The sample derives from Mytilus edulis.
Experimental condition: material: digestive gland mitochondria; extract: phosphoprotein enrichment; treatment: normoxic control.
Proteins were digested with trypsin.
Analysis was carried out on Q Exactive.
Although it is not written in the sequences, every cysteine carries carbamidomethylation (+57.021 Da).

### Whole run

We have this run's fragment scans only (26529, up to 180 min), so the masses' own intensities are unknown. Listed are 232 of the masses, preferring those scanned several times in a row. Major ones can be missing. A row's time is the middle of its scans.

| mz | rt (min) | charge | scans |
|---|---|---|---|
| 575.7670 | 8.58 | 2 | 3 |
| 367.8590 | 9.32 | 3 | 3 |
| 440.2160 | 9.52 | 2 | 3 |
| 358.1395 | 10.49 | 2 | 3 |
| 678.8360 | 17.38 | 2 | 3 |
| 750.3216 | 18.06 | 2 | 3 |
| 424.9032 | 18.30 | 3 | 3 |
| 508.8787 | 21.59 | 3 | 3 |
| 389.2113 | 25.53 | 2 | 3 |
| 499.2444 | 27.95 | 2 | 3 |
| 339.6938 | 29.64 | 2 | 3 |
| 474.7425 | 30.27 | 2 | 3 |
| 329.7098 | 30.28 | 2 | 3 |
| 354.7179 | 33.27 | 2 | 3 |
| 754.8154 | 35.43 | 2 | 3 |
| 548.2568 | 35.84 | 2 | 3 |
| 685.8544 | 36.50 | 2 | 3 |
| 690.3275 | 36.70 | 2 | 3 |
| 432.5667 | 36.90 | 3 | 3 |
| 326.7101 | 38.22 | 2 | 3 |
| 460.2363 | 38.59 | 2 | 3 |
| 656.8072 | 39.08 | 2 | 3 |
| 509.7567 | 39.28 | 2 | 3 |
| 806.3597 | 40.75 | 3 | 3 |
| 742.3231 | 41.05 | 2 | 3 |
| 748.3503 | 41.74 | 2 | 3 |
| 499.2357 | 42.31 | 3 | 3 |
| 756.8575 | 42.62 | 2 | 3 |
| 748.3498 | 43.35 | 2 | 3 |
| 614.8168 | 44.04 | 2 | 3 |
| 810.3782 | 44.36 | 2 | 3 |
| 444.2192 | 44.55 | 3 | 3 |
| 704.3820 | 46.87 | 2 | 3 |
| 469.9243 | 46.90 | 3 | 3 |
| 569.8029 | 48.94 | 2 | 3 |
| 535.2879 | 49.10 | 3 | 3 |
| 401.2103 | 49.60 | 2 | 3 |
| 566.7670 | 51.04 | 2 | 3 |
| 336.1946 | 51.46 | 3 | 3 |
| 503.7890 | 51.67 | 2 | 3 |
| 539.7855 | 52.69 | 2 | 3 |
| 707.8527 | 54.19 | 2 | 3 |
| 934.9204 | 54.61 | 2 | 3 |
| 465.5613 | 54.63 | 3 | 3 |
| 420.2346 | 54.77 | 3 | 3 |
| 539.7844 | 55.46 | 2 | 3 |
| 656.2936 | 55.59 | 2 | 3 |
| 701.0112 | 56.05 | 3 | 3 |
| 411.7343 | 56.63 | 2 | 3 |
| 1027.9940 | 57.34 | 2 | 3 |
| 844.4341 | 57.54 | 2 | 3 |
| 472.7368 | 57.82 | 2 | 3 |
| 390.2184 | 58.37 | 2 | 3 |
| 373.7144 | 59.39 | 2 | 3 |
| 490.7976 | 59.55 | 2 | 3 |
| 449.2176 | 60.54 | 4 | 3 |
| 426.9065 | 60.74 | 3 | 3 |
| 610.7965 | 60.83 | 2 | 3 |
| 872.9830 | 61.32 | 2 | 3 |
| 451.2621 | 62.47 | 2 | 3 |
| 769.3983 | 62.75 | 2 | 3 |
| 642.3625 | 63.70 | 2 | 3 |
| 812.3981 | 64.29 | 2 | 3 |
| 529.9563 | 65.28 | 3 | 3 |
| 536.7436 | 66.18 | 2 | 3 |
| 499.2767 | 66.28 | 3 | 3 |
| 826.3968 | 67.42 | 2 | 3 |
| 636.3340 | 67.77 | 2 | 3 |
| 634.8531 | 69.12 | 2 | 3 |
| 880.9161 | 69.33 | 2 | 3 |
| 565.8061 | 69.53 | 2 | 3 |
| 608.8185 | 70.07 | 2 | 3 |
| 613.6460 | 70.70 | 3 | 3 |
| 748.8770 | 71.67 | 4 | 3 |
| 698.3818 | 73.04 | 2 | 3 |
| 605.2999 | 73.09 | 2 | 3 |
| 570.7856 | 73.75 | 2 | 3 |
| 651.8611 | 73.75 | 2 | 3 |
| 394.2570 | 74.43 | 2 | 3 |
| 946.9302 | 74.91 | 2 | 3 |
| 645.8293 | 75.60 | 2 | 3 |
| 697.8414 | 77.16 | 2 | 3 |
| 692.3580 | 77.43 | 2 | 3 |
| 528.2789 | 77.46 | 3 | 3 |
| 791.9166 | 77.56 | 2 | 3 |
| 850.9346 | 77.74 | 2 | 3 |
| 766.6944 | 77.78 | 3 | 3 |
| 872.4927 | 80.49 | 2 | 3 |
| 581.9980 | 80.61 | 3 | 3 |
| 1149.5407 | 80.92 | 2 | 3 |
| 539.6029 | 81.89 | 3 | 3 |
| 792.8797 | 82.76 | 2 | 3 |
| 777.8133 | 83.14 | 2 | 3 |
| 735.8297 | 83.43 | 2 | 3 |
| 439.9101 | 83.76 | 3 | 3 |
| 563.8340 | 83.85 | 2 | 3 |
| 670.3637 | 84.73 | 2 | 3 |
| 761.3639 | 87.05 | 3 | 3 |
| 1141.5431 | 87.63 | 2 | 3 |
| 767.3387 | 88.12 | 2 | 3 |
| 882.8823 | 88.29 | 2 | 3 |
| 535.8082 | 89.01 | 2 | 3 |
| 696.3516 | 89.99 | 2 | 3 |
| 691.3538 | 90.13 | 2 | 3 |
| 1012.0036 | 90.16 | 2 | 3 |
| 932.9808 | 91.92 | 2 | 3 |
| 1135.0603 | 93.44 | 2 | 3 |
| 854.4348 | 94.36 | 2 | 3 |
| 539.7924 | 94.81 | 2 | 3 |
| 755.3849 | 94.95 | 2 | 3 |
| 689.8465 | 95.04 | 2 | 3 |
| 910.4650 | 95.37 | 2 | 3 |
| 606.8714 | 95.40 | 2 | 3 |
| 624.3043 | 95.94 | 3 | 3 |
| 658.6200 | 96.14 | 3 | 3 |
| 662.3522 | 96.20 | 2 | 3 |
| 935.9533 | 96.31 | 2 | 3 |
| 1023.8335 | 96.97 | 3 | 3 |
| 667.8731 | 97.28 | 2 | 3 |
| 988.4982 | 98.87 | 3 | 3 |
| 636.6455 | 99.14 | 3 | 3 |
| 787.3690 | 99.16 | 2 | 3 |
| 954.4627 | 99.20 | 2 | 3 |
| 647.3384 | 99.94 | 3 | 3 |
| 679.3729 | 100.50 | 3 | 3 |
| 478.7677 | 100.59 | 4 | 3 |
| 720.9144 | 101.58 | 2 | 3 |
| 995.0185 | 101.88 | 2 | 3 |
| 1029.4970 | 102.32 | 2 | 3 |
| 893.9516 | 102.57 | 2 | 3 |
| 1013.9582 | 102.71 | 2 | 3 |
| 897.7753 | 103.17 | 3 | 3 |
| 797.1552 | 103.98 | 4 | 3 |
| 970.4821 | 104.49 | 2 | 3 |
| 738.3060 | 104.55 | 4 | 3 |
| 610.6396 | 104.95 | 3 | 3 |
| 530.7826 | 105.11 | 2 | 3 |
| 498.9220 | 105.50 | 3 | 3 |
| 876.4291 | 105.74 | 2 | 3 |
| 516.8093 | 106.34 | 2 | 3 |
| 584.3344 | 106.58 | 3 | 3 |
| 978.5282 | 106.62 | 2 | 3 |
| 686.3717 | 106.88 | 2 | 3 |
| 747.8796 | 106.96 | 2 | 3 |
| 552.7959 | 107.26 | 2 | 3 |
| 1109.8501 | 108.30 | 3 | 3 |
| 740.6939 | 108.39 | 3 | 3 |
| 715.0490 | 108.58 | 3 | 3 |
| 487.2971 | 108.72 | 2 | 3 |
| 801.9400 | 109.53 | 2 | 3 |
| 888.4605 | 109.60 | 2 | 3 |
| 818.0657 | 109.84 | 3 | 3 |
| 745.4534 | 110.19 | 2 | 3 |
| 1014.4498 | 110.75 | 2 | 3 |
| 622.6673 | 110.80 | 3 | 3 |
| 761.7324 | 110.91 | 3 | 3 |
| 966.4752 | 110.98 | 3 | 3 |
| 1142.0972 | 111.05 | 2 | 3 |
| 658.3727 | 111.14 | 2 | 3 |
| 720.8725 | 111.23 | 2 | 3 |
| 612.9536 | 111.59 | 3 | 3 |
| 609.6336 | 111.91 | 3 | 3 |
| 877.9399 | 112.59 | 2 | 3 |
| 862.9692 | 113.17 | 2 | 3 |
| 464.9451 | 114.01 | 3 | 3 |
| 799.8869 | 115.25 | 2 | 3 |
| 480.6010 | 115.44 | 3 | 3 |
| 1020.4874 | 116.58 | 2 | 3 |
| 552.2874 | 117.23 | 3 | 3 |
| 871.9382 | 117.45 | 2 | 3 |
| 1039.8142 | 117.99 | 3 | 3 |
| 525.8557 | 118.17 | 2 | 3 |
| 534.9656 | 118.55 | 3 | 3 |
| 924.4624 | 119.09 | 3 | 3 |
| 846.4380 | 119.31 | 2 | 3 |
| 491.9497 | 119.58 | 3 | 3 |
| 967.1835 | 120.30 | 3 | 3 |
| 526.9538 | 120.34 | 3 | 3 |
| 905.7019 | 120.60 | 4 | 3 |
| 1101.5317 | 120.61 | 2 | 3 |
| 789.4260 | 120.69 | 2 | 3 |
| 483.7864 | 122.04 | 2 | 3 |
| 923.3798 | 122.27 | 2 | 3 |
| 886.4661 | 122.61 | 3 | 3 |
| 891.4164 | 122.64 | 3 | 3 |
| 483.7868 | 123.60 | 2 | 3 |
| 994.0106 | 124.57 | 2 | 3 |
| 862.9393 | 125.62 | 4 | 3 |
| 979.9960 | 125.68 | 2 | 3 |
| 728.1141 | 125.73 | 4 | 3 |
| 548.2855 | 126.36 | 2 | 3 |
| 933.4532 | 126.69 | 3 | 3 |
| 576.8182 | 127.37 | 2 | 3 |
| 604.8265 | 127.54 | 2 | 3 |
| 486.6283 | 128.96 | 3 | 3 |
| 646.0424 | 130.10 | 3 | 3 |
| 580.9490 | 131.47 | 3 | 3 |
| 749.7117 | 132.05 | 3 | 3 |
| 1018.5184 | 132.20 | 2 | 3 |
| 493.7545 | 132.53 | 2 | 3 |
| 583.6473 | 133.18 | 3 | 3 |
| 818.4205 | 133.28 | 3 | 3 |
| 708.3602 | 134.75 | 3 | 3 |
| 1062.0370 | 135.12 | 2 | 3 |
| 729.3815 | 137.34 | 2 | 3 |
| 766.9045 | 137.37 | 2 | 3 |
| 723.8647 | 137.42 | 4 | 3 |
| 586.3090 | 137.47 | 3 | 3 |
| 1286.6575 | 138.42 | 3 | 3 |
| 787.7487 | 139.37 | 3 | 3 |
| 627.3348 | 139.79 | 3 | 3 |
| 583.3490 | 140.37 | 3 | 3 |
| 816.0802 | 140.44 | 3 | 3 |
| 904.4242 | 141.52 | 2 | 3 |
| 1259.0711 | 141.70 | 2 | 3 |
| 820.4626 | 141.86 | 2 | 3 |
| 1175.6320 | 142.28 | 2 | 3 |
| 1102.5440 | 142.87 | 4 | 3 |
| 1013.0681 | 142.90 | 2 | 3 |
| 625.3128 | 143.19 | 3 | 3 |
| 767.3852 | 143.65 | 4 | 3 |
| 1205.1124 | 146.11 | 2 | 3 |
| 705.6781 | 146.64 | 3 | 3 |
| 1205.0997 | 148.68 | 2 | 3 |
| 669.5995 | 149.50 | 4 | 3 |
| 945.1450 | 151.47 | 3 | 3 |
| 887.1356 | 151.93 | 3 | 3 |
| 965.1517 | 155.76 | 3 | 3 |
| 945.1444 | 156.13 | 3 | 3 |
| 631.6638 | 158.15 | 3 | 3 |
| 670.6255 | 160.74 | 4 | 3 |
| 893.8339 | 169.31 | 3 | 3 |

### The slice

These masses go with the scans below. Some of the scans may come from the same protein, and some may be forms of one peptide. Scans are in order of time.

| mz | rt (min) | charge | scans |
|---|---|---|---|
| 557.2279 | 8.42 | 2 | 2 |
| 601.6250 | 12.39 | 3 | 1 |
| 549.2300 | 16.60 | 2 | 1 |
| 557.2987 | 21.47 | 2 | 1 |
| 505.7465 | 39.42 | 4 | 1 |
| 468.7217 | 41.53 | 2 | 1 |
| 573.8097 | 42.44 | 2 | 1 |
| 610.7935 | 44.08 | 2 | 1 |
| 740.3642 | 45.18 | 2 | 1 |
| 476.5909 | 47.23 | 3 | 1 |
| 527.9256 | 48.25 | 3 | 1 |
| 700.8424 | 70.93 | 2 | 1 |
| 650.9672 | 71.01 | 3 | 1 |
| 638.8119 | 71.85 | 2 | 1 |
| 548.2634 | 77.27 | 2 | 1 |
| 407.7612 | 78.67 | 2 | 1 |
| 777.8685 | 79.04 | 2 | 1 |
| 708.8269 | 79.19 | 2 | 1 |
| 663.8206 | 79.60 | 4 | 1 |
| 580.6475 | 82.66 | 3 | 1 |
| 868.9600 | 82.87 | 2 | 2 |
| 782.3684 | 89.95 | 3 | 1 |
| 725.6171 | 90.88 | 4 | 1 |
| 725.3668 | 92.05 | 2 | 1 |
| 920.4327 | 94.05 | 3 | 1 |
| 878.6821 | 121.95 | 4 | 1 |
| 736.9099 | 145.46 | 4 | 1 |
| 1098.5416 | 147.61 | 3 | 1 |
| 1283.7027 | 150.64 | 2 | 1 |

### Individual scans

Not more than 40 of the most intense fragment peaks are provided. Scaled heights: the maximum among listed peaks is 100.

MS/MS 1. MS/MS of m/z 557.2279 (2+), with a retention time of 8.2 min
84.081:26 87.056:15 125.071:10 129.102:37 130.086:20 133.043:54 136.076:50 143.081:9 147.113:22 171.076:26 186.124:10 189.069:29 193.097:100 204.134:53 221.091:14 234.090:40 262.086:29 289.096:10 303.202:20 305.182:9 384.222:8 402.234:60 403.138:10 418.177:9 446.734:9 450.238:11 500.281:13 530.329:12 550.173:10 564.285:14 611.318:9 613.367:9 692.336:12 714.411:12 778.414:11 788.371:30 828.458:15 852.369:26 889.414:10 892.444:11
Sequence: CTCQNM[Oxidation]VGK
Certainty: very strong, 99%
Fragment ions:
133.043	a1
204.134	y2
234.090	a2
129.102	y1-H2O
788.371	y7-CH4SO
262.086	b2
84.081	immonium K-NH3
852.369	y7
147.113	y1
130.086	y1-NH3
303.202	y3
87.056	immonium N
564.285	y5
500.281	y5-CH4SO
692.336	y6
450.238	y4
186.124	y2-H2O
889.414	y8-CH4SO
403.138	internal CQN
550.173	b4
418.177	y7-NH3²⁺
Probable second peptide in the scan: GYNTM[Oxidation]KPGTK (2+, m/z 556.77): b2 221.091, y3 305.182, y4 402.234, y5 530.329, y7 778.414

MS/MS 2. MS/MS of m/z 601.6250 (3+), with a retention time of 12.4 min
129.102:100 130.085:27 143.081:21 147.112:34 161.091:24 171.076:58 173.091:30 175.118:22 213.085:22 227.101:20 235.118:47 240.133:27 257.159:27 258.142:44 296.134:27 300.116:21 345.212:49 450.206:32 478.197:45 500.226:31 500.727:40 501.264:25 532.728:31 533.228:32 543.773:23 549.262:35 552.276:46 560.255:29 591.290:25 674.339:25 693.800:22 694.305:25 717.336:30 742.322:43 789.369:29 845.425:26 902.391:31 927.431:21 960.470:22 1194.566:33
Sequence: EATGHLPHDKSEPEQK
Certainty: strong, 90%
Fragment ions:
129.102	y1-H2O
478.197	b5-H2O
258.142	y2-NH3
549.262	y9²⁺
147.112	y1
1194.566	y10
717.336	y6
173.091	a2
296.134	internal TGH
257.159	y2-H2O
130.085	y1-NH3
845.425	y7
591.290	b6-H2O
501.264	y4
543.773	b10²⁺
960.470	y8

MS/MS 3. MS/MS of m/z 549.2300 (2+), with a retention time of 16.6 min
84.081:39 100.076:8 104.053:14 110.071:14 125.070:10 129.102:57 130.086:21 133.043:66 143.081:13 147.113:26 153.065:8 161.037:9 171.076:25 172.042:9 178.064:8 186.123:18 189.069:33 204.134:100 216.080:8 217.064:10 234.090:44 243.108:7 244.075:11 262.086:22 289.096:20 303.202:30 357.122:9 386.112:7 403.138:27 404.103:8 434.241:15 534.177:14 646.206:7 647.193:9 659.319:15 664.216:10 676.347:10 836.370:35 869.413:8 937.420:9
Relative to scan 1, the neutral mass is about 16.00 Da lighter. Recurring here: that scan's b2, y1, y2 and y3. Shifted by that mass: scan 1's y4 to 434.241, y6 to 676.347, y7 to 836.370.
Sequence: CTCQNMVGK
Certainty: very strong, 99%
Fragment ions:
204.134	y2
133.043	a1
129.102	y1-H2O
234.090	a2
84.081	immonium K-NH3
836.370	y7
303.202	y3
403.138	internal CQN
147.113	y1
262.086	b2
130.086	y1-NH3
289.096	internal CQ
186.123	y2-H2O
434.241	y4
659.319	y6-NH3
104.053	immonium M
534.177	internal CQNM
244.075	b2-H2O
664.216	b5
676.347	y6
647.193	b5-NH3
937.420	y8
404.103	b3-H2O
646.206	b5-H2O
243.108	internal QN

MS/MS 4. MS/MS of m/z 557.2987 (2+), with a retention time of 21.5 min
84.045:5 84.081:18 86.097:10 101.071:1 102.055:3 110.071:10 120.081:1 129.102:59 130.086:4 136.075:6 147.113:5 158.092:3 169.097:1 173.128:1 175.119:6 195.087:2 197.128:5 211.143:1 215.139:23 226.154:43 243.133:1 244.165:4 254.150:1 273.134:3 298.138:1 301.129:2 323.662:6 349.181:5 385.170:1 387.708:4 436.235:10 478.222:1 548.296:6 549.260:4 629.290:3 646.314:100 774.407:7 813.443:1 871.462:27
Sequence: ELPKPAESSR
Certainty: very strong, 99%
Fragment ions:
646.314	y6
226.154	internal PK
871.462	y8
215.139	a2
84.081	immonium K-NH3
436.235	y8²⁺
86.097	immonium L/I
774.407	y7
323.662	y6²⁺
175.119	y1
548.296	p-H2O²⁺
84.045	immonium E-H2O
349.181	y3
549.260	y5
387.708	y7²⁺
629.290	y6-NH3
102.055	a1
158.092	y1-NH3
211.143	internal LP
243.133	b2
385.170	internal PAES
478.222	y4
298.138	internal PAE
169.097	internal PA

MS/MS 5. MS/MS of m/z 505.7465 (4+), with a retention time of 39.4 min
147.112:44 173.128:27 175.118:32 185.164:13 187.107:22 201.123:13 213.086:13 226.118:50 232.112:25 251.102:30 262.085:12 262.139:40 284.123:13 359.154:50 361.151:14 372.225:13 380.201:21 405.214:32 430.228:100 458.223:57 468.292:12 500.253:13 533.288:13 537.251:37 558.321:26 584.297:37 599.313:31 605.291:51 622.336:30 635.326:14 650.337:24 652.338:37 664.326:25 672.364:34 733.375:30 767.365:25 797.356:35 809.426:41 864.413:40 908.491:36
Sequence: DKDVFM[Oxidation]TCVVHNKPADK
Certainty: very strong, 99%
Fragment ions:
430.228	y4
458.223	b4
605.291	b5
226.118	b2-H2O
359.154	b3
147.112	y1
809.426	y7
262.139	y2
584.297	y10²⁺
908.491	y8
672.364	y6
405.214	y7²⁺
558.321	y5
380.201	internal HNK
361.151	internal TCV
284.123	internal PAD
262.085	internal TC

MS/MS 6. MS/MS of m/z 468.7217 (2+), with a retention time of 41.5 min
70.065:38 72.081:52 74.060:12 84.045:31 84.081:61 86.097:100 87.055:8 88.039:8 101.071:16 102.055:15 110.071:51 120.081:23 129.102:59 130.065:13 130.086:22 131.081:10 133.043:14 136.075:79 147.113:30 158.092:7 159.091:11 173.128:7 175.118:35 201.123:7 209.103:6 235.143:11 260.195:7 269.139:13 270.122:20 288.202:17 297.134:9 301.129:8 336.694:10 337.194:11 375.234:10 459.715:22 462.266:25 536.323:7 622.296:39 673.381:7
Sequence: QWCSSLR
Certainty: very strong, 99%
Fragment ions:
86.097	immonium L/I
622.296	y5
175.118	y1
84.045	immonium Q-NH3
462.266	y4
459.715	p-H2O²⁺
288.202	y2
101.071	a1
133.043	immonium C(cam)
159.091	immonium W
375.234	y3
297.134	b2-H2O
158.092	y1-NH3

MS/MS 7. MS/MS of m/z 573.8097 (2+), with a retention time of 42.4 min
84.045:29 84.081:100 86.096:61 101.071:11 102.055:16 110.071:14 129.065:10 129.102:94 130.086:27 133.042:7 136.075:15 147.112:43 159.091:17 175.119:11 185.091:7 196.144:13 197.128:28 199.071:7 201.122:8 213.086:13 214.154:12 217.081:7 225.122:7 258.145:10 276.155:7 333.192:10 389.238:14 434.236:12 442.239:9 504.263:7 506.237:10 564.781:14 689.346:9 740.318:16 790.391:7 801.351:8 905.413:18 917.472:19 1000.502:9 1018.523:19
Sequence: KTGPDTITWK
Certainty: very strong, 99%
Fragment ions:
84.081	immonium K-NH3
129.102	y1-H2O
86.096	immonium L/I
147.112	y1
130.086	y1-NH3
1018.523	y9
917.472	y8
159.091	immonium W
434.236	y3
333.192	y2
1000.502	b9
Probable second peptide in the scan: QLDTNADLEK (2+, m/z 573.78): y2 276.155, y3 389.238, y4 504.263, y6 689.346, y7 790.391, y8 905.413

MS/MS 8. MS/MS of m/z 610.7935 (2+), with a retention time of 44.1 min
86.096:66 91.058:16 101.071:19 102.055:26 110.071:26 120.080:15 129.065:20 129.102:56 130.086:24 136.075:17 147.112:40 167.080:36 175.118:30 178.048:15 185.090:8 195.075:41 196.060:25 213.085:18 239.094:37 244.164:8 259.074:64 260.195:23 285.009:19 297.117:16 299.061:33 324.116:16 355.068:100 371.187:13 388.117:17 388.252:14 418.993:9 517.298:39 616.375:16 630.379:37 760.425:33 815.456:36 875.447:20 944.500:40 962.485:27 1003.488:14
Sequence: EM[Oxidation]EGQIEQLK
Certainty: very strong, 99%
Fragment ions:
86.096	immonium L/I
259.074	b2-H2O
129.102	y1-H2O
944.500	y8
147.112	y1
517.298	y4
630.379	y5
815.456	y7
102.055	a1
130.086	y1-NH3
260.195	y2
101.071	immonium Q
213.085	b2-CH4SO
388.117	b3-H2O
388.252	y3

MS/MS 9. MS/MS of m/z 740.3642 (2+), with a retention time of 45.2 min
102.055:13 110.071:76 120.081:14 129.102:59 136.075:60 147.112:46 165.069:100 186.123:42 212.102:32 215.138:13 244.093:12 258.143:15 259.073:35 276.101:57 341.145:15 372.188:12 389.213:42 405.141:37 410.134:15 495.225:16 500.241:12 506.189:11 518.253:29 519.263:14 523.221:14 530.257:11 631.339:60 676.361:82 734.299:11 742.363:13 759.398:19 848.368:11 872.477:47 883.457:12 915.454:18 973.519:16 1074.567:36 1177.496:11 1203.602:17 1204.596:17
Sequence: M[Oxidation]QETTLQLENQK at M+1
Certainty: very strong, 99%
Fragment ions:
631.339	y5
129.102	y1-H2O
276.101	b2
872.477	y7
147.112	y1
389.213	y3
405.141	b3
1074.567	y9
259.073	b2-NH3
212.102	b2-CH4SO
518.253	y4
759.398	y6
1204.596	y10 isotope
1203.602	y10
973.519	y8
341.145	b3-CH4SO
258.143	y2-NH3
215.138	internal TL
742.363	y6-NH3
102.055	immonium E
500.241	y4-H2O
244.093	internal EN
372.188	y3-NH3
506.189	b4
848.368	b7

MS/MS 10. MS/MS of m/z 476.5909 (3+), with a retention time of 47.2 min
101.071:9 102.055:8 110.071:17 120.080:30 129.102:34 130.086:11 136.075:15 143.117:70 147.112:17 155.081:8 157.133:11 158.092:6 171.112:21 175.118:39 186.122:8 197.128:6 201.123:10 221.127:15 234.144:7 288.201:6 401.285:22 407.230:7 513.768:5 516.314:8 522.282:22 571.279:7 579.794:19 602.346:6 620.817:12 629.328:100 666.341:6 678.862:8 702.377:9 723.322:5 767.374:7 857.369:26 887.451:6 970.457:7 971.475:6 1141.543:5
Sequence: AVVDRENQDLIR
Certainty: very strong, 99%
Fragment ions:
629.328	y10²⁺
143.117	a2
175.118	y1
401.285	y3
522.282	y8²⁺
171.112	b2
579.794	y9²⁺
620.817	y10-NH3²⁺
101.071	immonium Q
516.314	y4
102.055	immonium E
678.862	y11²⁺
571.279	y9-NH3²⁺
288.201	y2
158.092	y1-NH3
887.451	y7
513.768	y8-NH3²⁺

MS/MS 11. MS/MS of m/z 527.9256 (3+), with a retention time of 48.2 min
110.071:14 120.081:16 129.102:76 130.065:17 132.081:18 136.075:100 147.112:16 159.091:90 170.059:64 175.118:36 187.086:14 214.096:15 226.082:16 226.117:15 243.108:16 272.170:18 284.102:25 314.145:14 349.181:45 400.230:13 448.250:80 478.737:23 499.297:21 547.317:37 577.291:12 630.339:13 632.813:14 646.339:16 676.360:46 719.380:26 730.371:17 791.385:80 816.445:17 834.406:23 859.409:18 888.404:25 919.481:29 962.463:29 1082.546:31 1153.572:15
Sequence: WNQAYKDEVVSSR
Certainty: very strong, 99%
Fragment ions:
136.075	immonium Y
159.091	immonium W
448.250	y4
791.385	b6
676.360	y6
349.181	y3
547.317	y5
175.118	y1
1082.546	y9
919.481	y8
284.102	b2-NH3
888.404	b7-H2O
243.108	internal NQ
1153.572	y10
632.813	y11-NH3²⁺
314.145	internal NQA
577.291	y10²⁺

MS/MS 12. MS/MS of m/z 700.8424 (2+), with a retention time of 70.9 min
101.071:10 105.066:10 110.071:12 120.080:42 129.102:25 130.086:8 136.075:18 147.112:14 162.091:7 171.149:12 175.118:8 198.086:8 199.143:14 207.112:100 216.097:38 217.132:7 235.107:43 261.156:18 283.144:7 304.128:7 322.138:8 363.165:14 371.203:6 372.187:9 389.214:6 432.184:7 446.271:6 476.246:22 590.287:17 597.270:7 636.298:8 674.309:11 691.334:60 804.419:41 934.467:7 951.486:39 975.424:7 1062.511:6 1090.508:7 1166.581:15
Sequence: SFSQFITNSQNK
Certainty: very strong, 99%
Fragment ions:
207.112	a2
691.334	y6
235.107	b2
120.080	immonium F
804.419	y7
951.486	y8
216.097	internal SQ
129.102	y1-H2O
476.246	y4
261.156	y2
590.287	y5
1166.581	y10
147.112	y1
363.165	internal FSQ
674.309	y6-NH3
101.071	immonium Q
372.187	y3-NH3
130.086	y1-NH3
322.138	b3
198.086	internal SQ-H2O
304.128	b3-H2O
597.270	b5
934.467	y8-NH3
432.184	b4-H2O
371.203	y3-H2O
1062.511	y9-NH3
389.214	y3

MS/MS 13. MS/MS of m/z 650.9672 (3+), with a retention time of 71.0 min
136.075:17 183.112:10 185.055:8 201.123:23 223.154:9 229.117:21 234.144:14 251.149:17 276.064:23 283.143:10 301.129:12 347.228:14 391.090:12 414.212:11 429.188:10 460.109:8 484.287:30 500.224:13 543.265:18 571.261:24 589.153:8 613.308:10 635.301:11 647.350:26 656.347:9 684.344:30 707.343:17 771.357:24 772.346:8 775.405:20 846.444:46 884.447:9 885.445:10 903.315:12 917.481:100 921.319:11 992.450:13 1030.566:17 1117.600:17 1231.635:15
Sequence: IDCDSENSIAAQYHISK
Certainty: very strong, 99%
Fragment ions:
917.481	y8
846.444	y7
484.287	y4
647.350	y5
276.064	internal DC
201.123	a2
229.117	b2
775.405	y6
1030.566	y9
136.075	immonium Y
1117.600	y10
251.149	internal HI
1231.635	y11
347.228	y3
234.144	y2
500.224	internal AQYH
301.129	internal YH
391.090	internal DCD
903.315	b8-H2O
414.212	internal YHI
921.319	b8
429.188	internal QYH
223.154	internal HI-CO

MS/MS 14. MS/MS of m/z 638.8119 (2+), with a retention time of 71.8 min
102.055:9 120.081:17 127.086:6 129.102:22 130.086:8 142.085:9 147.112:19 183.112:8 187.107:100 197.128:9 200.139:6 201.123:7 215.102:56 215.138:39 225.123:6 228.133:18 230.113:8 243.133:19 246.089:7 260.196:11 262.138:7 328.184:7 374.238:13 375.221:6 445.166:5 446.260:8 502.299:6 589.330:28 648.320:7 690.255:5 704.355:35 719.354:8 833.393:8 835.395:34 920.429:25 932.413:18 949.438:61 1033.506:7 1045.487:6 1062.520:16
Sequence: DVINMDSQNLK
Certainty: very strong, 99%
Fragment ions:
187.107	a2
949.438	y8
215.102	b2
704.355	y6
835.395	y7
589.330	y5
129.102	y1-H2O
147.112	y1
932.413	y8-NH3
228.133	internal IN
1062.520	y9
374.238	y3
260.196	y2
130.086	y1-NH3
328.184	b3
246.089	internal NM
1045.487	y9-NH3
200.139	internal IN-CO
502.299	y4
445.166	internal DSQN

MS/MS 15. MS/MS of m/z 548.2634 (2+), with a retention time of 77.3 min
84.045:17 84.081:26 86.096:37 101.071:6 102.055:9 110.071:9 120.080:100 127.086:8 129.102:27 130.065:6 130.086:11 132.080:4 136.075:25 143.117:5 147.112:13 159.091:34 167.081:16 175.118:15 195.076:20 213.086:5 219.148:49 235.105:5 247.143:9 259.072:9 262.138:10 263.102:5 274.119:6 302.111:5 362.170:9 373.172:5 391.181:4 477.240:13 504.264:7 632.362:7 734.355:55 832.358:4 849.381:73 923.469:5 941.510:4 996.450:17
Sequence: VFDWANTSR
Certainty: very strong, 99%
Fragment ions:
120.080	immonium F
849.381	y7
734.355	y6
219.148	a2
159.091	immonium W
996.450	y8
175.118	y1
477.240	y4
247.143	b2
362.170	b3
274.119	internal DW-CO
235.105	internal FD-CO
263.102	internal FD
302.111	internal DW
832.358	y7-NH3

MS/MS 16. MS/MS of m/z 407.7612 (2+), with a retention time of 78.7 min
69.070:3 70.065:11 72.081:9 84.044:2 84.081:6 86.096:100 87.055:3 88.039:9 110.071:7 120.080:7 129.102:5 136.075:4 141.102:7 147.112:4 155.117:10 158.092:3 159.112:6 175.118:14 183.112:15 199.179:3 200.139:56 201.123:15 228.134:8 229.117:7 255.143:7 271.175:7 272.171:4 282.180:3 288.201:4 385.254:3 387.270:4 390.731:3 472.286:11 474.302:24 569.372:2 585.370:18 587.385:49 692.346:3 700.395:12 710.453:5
Sequence: QVISVLR
Certainty: strong, 85%
Fragment ions:
86.096	immonium L/I
200.139	a2
587.385	y5
474.302	y4
201.123	internal IS
183.112	internal IS-H2O
175.118	y1
72.081	immonium V
228.134	b2
271.175	y2-NH3
288.201	y2
387.270	y3
158.092	y1-NH3
84.044	immonium Q-NH3
569.372	y5-H2O

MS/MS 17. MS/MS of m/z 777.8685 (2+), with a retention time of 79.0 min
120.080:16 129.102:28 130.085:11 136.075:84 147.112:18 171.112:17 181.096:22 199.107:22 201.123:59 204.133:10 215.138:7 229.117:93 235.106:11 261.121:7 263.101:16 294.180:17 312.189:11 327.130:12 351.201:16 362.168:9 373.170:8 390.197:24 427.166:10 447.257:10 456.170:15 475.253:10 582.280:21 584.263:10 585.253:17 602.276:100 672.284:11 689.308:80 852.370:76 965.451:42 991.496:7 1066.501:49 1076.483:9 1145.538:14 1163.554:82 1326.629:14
Sequence: VEYPTLYSPDNEK
Certainty: very strong, 99%
Fragment ions:
602.276	y5
229.117	b2
136.075	immonium Y
1163.554	y10
689.308	y6
852.370	y7
201.123	a2
1066.501	y9
965.451	y8
129.102	y1-H2O
390.197	y3
181.096	internal PT-H2O
199.107	internal PT
582.280	y10²⁺
147.112	y1
585.253	y5-NH3
171.112	internal PT-CO
294.180	internal PTL-H2O
456.170	internal PDNE
1145.538	y10-H2O
327.130	internal PDN
672.284	y6-NH3
312.189	internal PTL
130.085	y1-NH3
475.253	internal YPTL
584.263	y5-H2O
362.168	internal YPT
373.170	y3-NH3
215.138	internal TL
261.121	internal YP

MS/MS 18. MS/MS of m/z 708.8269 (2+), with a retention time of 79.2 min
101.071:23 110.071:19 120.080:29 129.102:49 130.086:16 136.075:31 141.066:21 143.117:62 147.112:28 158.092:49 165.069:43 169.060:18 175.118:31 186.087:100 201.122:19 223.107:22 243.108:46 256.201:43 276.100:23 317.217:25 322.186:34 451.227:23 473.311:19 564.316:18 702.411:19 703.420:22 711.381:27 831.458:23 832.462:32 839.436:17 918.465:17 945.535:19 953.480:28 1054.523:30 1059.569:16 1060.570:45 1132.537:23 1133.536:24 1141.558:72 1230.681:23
Sequence: M[Oxidation]QSTNQFLEFR
Certainty: strong, 90%
Fragment ions:
1141.558	y9
158.092	y1-NH3
322.186	y2
175.118	y1
1054.523	y8
120.080	immonium F
953.480	y7
711.381	y5
101.071	immonium Q
451.227	y3
276.100	b2
564.316	y4
839.436	y6

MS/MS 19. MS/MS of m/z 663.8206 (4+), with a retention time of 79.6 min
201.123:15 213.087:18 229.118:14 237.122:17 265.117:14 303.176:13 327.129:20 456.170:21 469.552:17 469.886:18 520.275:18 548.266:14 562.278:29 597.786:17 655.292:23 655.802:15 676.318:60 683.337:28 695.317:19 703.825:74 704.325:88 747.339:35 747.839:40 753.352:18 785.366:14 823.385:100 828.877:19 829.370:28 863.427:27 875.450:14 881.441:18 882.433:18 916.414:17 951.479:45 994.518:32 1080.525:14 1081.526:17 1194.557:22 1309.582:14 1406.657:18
Sequence: YKVEYPTLYSPDNEKFNCVQR at M+2
Certainty: very strong, 99%
Fragment ions:
823.385	y6
704.325	y11²⁺ isotope
703.825	y11²⁺
676.318	y5
951.479	y7
747.839	y12²⁺ isotope
747.339	y12²⁺
994.518	b8
562.278	y4
683.337	b5
863.427	b7-H2O
655.292	y10²⁺
1194.557	y9
456.170	internal PDNE
327.129	internal PDN
828.877	y13²⁺
695.317	y11-NH3²⁺
1406.657	y11
520.275	b4
881.441	b7
213.087	internal PD
469.886	y11³⁺ isotope
469.552	y11³⁺
1081.526	y8 isotope
597.786	y9²⁺
201.123	internal VE-CO
229.118	internal VE
1080.525	y8
1309.582	y10
303.176	y2

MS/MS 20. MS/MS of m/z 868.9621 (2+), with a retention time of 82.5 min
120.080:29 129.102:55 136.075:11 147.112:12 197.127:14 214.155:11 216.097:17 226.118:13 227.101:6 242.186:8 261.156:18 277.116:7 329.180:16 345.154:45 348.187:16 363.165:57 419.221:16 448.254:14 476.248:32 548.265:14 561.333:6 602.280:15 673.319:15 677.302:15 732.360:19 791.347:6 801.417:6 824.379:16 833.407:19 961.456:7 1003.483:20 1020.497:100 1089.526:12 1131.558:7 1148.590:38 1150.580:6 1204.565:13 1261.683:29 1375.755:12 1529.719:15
Sequence: FSQILKPVFEEASNK
Certainty: very strong, 99%
Fragment ions:
1020.497	y9
363.165	b3
129.102	y1-H2O
345.154	b3-H2O
1148.590	y10
476.248	b4
120.080	immonium F
1261.683	y11
261.156	y2
216.097	internal SQ
419.221	y4
329.180	internal SQI
348.187	y3
824.379	y7
673.319	internal PVFEEA
602.280	internal PVFEE
677.302	y6
197.127	internal PV
448.254	a4
548.265	y5
147.112	y1
242.186	internal LK
277.116	internal FE
1131.558	y10-NH3

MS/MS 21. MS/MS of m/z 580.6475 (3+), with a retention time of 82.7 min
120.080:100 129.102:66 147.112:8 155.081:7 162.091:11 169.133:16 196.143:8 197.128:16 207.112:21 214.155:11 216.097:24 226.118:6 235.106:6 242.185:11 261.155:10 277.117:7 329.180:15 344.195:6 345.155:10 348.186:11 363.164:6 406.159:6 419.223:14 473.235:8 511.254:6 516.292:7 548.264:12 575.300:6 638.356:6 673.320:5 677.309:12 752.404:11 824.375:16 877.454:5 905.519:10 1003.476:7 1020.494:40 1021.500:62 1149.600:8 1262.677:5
Sequence: FSQILKPVFEEASNK at M+3
Certainty: very strong, 99%
Fragment ions:
120.080	immonium F
129.102	y1-H2O
1021.500	y9 isotope
1020.494	y9
216.097	internal SQ
207.112	a2
197.128	internal PV
169.133	internal PV-CO
824.375	y7
329.180	internal SQI
419.223	y4
677.309	y6
548.264	y5
242.185	internal LK
348.186	y3
261.155	y2
345.155	b3-H2O
473.235	internal PVFE
147.112	y1
1003.476	y9-NH3
277.117	internal FE
235.106	b2
406.159	internal FEE
363.164	b3
344.195	internal PVF
673.320	internal PVFEEA

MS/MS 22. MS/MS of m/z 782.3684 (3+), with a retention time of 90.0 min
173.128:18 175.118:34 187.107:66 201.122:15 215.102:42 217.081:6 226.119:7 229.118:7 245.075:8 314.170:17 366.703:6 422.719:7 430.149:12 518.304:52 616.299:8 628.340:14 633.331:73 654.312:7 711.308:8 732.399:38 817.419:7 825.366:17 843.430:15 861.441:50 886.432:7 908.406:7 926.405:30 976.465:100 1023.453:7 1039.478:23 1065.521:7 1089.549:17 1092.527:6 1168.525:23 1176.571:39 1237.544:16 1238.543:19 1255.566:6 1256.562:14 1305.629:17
Sequence: DVVEMHNTLESLDEVDTNKR at M+1
Certainty: strong, 90%
Fragment ions:
976.465	y8
633.331	y5
187.107	a2
518.304	y4
861.441	y7
215.102	b2
1176.571	y10
732.399	y6
175.118	y1
926.405	b8
1168.525	b10
1039.478	b9
1238.543	b11-NH3
173.128	internal SL-CO
825.366	b7
1089.549	y9
314.170	b3
1305.629	y11
1237.544	b11-H2O
201.122	internal SL
843.430	y7-H2O
1256.562	b11 isotope
711.308	b6
245.075	internal DE
616.299	y5-NH3
908.406	b8-H2O
1065.521	y18²⁺
229.118	internal VE
1255.566	b11
366.703	y6²⁺
217.081	internal ES

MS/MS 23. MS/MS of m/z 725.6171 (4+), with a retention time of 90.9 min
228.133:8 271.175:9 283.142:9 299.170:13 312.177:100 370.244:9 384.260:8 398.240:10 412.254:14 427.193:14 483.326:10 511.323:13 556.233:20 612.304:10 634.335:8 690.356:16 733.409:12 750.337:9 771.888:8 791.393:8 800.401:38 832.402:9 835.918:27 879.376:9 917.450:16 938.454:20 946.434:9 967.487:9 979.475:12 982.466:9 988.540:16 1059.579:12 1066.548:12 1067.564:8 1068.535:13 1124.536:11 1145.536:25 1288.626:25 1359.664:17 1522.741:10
Sequence: VAGGLLPSGGQEYAGYTLNLGNSRPDHR
Certainty: strong, 90%
Fragment ions:
312.177	y2
800.401	y14²⁺
835.918	y15²⁺
556.233	internal PSGGQE
938.454	y8
917.450	y16²⁺
690.356	y12²⁺
427.193	internal PSGGQ
511.323	b6
299.170	internal AGGL
1066.548	b12
398.240	b5
483.326	a6
370.244	a5
228.133	b3
791.393	y14-H2O²⁺
771.888	y13²⁺

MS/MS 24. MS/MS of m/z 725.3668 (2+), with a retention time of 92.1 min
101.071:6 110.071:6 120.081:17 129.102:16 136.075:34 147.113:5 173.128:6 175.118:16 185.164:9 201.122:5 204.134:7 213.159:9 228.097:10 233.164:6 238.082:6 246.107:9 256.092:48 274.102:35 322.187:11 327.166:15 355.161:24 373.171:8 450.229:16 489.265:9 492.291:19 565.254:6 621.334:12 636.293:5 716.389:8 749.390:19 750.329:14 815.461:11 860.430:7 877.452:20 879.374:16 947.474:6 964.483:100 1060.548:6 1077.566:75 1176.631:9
Sequence: DGTVLSQQEGIFR
Certainty: very strong, 99%
Fragment ions:
964.483	y8
1077.566	y9
256.092	b3-H2O
274.102	b3
355.161	b4-H2O
877.452	y7
492.291	y4
749.390	y6
120.081	immonium F
175.118	y1
621.334	y5
322.187	y2
185.164	internal VL-CO
246.107	a3
1176.631	y10
213.159	internal VL
373.171	b4
860.430	y7-NH3
1060.548	y9-NH3
101.071	immonium Q
173.128	internal TV-CO
201.122	internal TV

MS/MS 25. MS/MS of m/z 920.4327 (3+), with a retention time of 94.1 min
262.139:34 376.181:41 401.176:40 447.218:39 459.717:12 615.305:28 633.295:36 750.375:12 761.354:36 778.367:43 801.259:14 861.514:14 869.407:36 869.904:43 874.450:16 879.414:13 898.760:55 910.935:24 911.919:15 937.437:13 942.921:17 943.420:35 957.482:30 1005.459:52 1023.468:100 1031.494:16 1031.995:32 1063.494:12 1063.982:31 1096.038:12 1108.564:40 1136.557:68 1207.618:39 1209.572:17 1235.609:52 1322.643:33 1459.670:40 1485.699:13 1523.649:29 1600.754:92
Sequence: REDLTYTGSLVSYDHM[Oxidation]IQWANDK at M+1
Certainty: very strong, 99%
Fragment ions:
1023.468	b9
1600.754	b14
1136.557	b10
898.760	p-CH4SO³⁺
1005.459	b9-H2O
1235.609	b11
778.367	b6
869.904	b15²⁺ isotope
376.181	y3
1108.564	a10
401.176	b3
1207.618	a11
447.218	y4
633.295	y5
869.407	b15²⁺
761.354	y6
943.420	b16²⁺ isotope
262.139	y2
1322.643	b12
1063.982	y18-NH3²⁺
1523.649	y12
615.305	b5
942.921	b16²⁺
874.450	y7
911.919	y15²⁺
879.414	b7
1485.699	b13
459.717	b8-H2O²⁺
1063.494	b18²⁺
750.375	a6

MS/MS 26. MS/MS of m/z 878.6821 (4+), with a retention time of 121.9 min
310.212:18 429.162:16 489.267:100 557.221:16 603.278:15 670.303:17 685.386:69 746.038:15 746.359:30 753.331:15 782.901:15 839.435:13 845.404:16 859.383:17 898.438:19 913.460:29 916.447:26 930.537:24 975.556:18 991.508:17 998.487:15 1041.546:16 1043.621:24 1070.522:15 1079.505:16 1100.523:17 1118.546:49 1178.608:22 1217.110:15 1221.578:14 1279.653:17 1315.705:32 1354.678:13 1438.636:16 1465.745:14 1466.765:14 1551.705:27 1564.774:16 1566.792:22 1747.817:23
Sequence: TLECVIEAYPVPSEDQITWTHENIPVPSSAK at M+1
Certainty: strong, 90%
Fragment ions:
489.267	y5
685.386	y7
1118.546	y20²⁺
916.447	b8
1566.792	y14
1178.608	y11
898.438	b8-H2O
310.212	internal IPV
1279.653	y12
670.303	internal PSEDQI
557.221	internal PSEDQ
845.404	b7
1041.546	y10
429.162	internal PSED
1079.505	b9
603.278	b5
746.038	y20³⁺
1465.745	y13
1354.678	b12-H2O

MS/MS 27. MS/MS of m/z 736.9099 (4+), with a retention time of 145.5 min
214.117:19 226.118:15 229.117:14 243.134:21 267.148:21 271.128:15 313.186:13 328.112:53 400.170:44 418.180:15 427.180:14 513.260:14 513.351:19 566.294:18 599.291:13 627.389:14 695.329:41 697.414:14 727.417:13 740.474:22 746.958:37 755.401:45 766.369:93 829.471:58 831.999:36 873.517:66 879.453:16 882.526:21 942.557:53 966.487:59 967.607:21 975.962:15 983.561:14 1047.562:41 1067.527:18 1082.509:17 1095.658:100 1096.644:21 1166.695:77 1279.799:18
Sequence: DINKNGIPDDVTAVVNLAGANILNPLKR
Certainty: very strong, 99%
Fragment ions:
1095.658	y10
1166.695	y11
873.517	y17-H2O²⁺
328.112	internal PDD
755.401	b7
746.958	y14²⁺
831.999	y16²⁺
740.474	y6
967.607	y8
882.526	y17²⁺
513.351	y4
214.117	internal VN
1082.509	b10
427.180	internal PDDV
627.389	y5
697.414	y13²⁺
229.117	b2
313.186	internal VVN

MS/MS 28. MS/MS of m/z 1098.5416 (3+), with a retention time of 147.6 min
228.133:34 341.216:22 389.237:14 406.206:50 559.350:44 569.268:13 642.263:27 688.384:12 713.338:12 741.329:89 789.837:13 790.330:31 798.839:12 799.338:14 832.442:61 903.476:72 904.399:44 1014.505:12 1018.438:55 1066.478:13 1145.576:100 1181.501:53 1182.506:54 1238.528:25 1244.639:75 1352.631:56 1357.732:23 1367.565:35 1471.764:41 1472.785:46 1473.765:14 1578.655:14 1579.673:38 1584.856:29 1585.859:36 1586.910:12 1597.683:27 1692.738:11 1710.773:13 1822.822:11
Sequence: HFDNQVYNYGEQTIINLVNQAGSEGLLEK
Certainty: very strong, 99%
Fragment ions:
1145.576	y11
741.329	b6
1244.639	y12
903.476	y9
832.442	y8
1018.438	b8
1182.506	b9 isotope
1181.501	b9
904.399	b7
559.350	y5
1471.764	y14
1585.859	y15 isotope
1367.565	b11
228.133	internal QV
790.330	b13-NH3²⁺
1584.856	y15
642.263	b5
1238.528	b10
1357.732	y13
341.216	internal IIN
389.237	y3
799.338	b13²⁺ isotope
1578.655	b13-H2O
789.837	b13-H2O²⁺
798.839	b13²⁺
713.338	a6
688.384	y6
1014.505	y10-NH3
1822.822	b15
1692.738	b14-NH3

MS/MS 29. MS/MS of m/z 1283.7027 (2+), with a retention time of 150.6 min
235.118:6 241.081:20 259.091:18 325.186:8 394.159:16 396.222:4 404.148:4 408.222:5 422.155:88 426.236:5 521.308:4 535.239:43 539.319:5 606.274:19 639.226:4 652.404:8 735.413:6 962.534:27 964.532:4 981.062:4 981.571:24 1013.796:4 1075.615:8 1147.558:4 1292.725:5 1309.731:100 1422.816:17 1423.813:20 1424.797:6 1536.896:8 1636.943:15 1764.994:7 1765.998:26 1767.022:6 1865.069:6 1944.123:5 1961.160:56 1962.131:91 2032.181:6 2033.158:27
Sequence: unknown

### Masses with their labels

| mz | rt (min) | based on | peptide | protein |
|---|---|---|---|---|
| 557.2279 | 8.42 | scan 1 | CTCQNM[Oxidation]VGK | Ig-like domain-containing protein (A0A8S3TS56) |
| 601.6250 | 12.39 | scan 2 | EATGHLPHDKSEPEQK | Thioredoxin domain-containing protein (A0A8S3T177) |
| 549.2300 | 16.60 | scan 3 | CTCQNMVGK | Ig-like domain-containing protein (A0A8S3TS56) |
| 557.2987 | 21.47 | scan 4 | ELPKPAESSR | SAM domain-containing protein (A0A8S3PYR3) |
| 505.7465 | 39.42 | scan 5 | DKDVFM[Oxidation]TCVVHNKPADK | Ig-like domain-containing protein (A0A8S3TS56) |
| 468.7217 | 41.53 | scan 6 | QWCSSLR | TNPO1 (A0A8S3U905) |
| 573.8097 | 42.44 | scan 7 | KTGPDTITWK | K07071 (A0A8S3RI05) |
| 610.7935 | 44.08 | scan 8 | EM[Oxidation]EGQIEQLK | ATAD3A_B (A0A8S3TS71) |
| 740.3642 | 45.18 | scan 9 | M[Oxidation]QETTLQLENQK at M+1 | ATAD3A_B (A0A8S3TS71) |
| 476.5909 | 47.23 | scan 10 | AVVDRENQDLIR | ATAD3A_B (A0A8S3TS71) |
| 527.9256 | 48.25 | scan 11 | WNQAYKDEVVSSR | K07071 (A0A8S3RI05) |
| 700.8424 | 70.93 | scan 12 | SFSQFITNSQNK | Phosphatidylinositol-3-phosphatase SAC1 (A0A8S3UIQ5) |
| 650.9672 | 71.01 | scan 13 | IDCDSENSIAAQYHISK | Thioredoxin domain-containing protein (A0A8S3T177) |
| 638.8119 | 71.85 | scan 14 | DVINMDSQNLK | Thioredoxin domain-containing protein (A0A8S3T177) |
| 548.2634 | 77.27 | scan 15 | VFDWANTSR | ATAD3A_B (A0A8S3TS71) |
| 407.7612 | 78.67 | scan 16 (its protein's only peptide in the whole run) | QVISVLR | MYCBP2 (A0A8S3RNJ5) (rests on one peptide) |
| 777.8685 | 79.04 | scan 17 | VEYPTLYSPDNEK | Glutathione S-transferase 3, mitochondrial (A0A8S3VIE3) |
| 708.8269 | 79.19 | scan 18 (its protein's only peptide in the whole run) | M[Oxidation]QSTNQFLEFR | Uncharacterized protein (A0A8S3QHI9) (rests on one peptide) |
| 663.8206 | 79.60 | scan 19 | YKVEYPTLYSPDNEKFNCVQR at M+2 | Glutathione S-transferase 3, mitochondrial (A0A8S3VIE3) |
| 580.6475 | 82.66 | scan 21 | FSQILKPVFEEASNK at M+3 | Thioredoxin domain-containing protein (A0A8S3T177) |
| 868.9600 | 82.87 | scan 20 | FSQILKPVFEEASNK | Thioredoxin domain-containing protein (A0A8S3T177) |
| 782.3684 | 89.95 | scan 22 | DVVEMHNTLESLDEVDTNKR at M+1 | Thioredoxin domain-containing protein (A0A8S3T177) |
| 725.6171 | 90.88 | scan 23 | VAGGLLPSGGQEYAGYTLNLGNSRPDHR | Ig-like domain-containing protein (A0A8S3TS56) |
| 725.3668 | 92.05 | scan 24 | DGTVLSQQEGIFR | Phosphatidylinositol-3-phosphatase SAC1 (A0A8S3UIQ5) |
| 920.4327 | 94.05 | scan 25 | REDLTYTGSLVSYDHM[Oxidation]IQWANDK at M+1 | Thioredoxin domain-containing protein (A0A8S3T177) |
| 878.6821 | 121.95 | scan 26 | TLECVIEAYPVPSEDQITWTHENIPVPSSAK at M+1 | Ig-like domain-containing protein (A0A8S3TS56) |
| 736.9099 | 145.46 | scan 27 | DINKNGIPDDVTAVVNLAGANILNPLKR | K07071 (A0A8S3RI05) |
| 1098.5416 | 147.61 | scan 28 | HFDNQVYNYGEQTIINLVNQAGSEGLLEK | Phosphatidylinositol-3-phosphatase SAC1 (A0A8S3UIQ5) |
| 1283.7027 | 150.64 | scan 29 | unknown | - |

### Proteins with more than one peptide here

- Scans 1, 3, 5, 23 and 26: 4 peptides of Ig-like domain-containing protein (MEDL_45308, A0A8S3TS56). These scans cover residues 45-61, 176-203, 208-216 and 247-277 of its 365 residues.
- Scans 2, 13, 14, 20, 21, 22 and 25: 6 peptides of Thioredoxin domain-containing protein (MEDL_37520, A0A8S3T177). These scans cover residues 29-39, 59-73, 89-105, 141-160, 237-259 and 403-418 of its 447 residues.
- Scans 7, 11 and 27: 3 peptides of K07071 (MEDL_22467, A0A8S3RI05). These scans cover residues 33-83 of its 295 residues.
- Scans 8, 9, 10 and 15: 4 peptides of ATAD3A_B (MEDL_49140, A0A8S3TS71). These scans cover residues 75-86, 90-99, 192-203 and 390-398 of its 815 residues.
- Scans 12, 24 and 28: 3 peptides of Phosphatidylinositol-3-phosphatase SAC1 (MEDL_58254, A0A8S3UIQ5). These scans cover residues 255-295 and 340-352 of its 570 residues.
- Scans 17 and 19: 2 peptides of Glutathione S-transferase 3, mitochondrial (MEDL_67844, A0A8S3VIE3). These scans cover residues 66-86 of its 172 residues.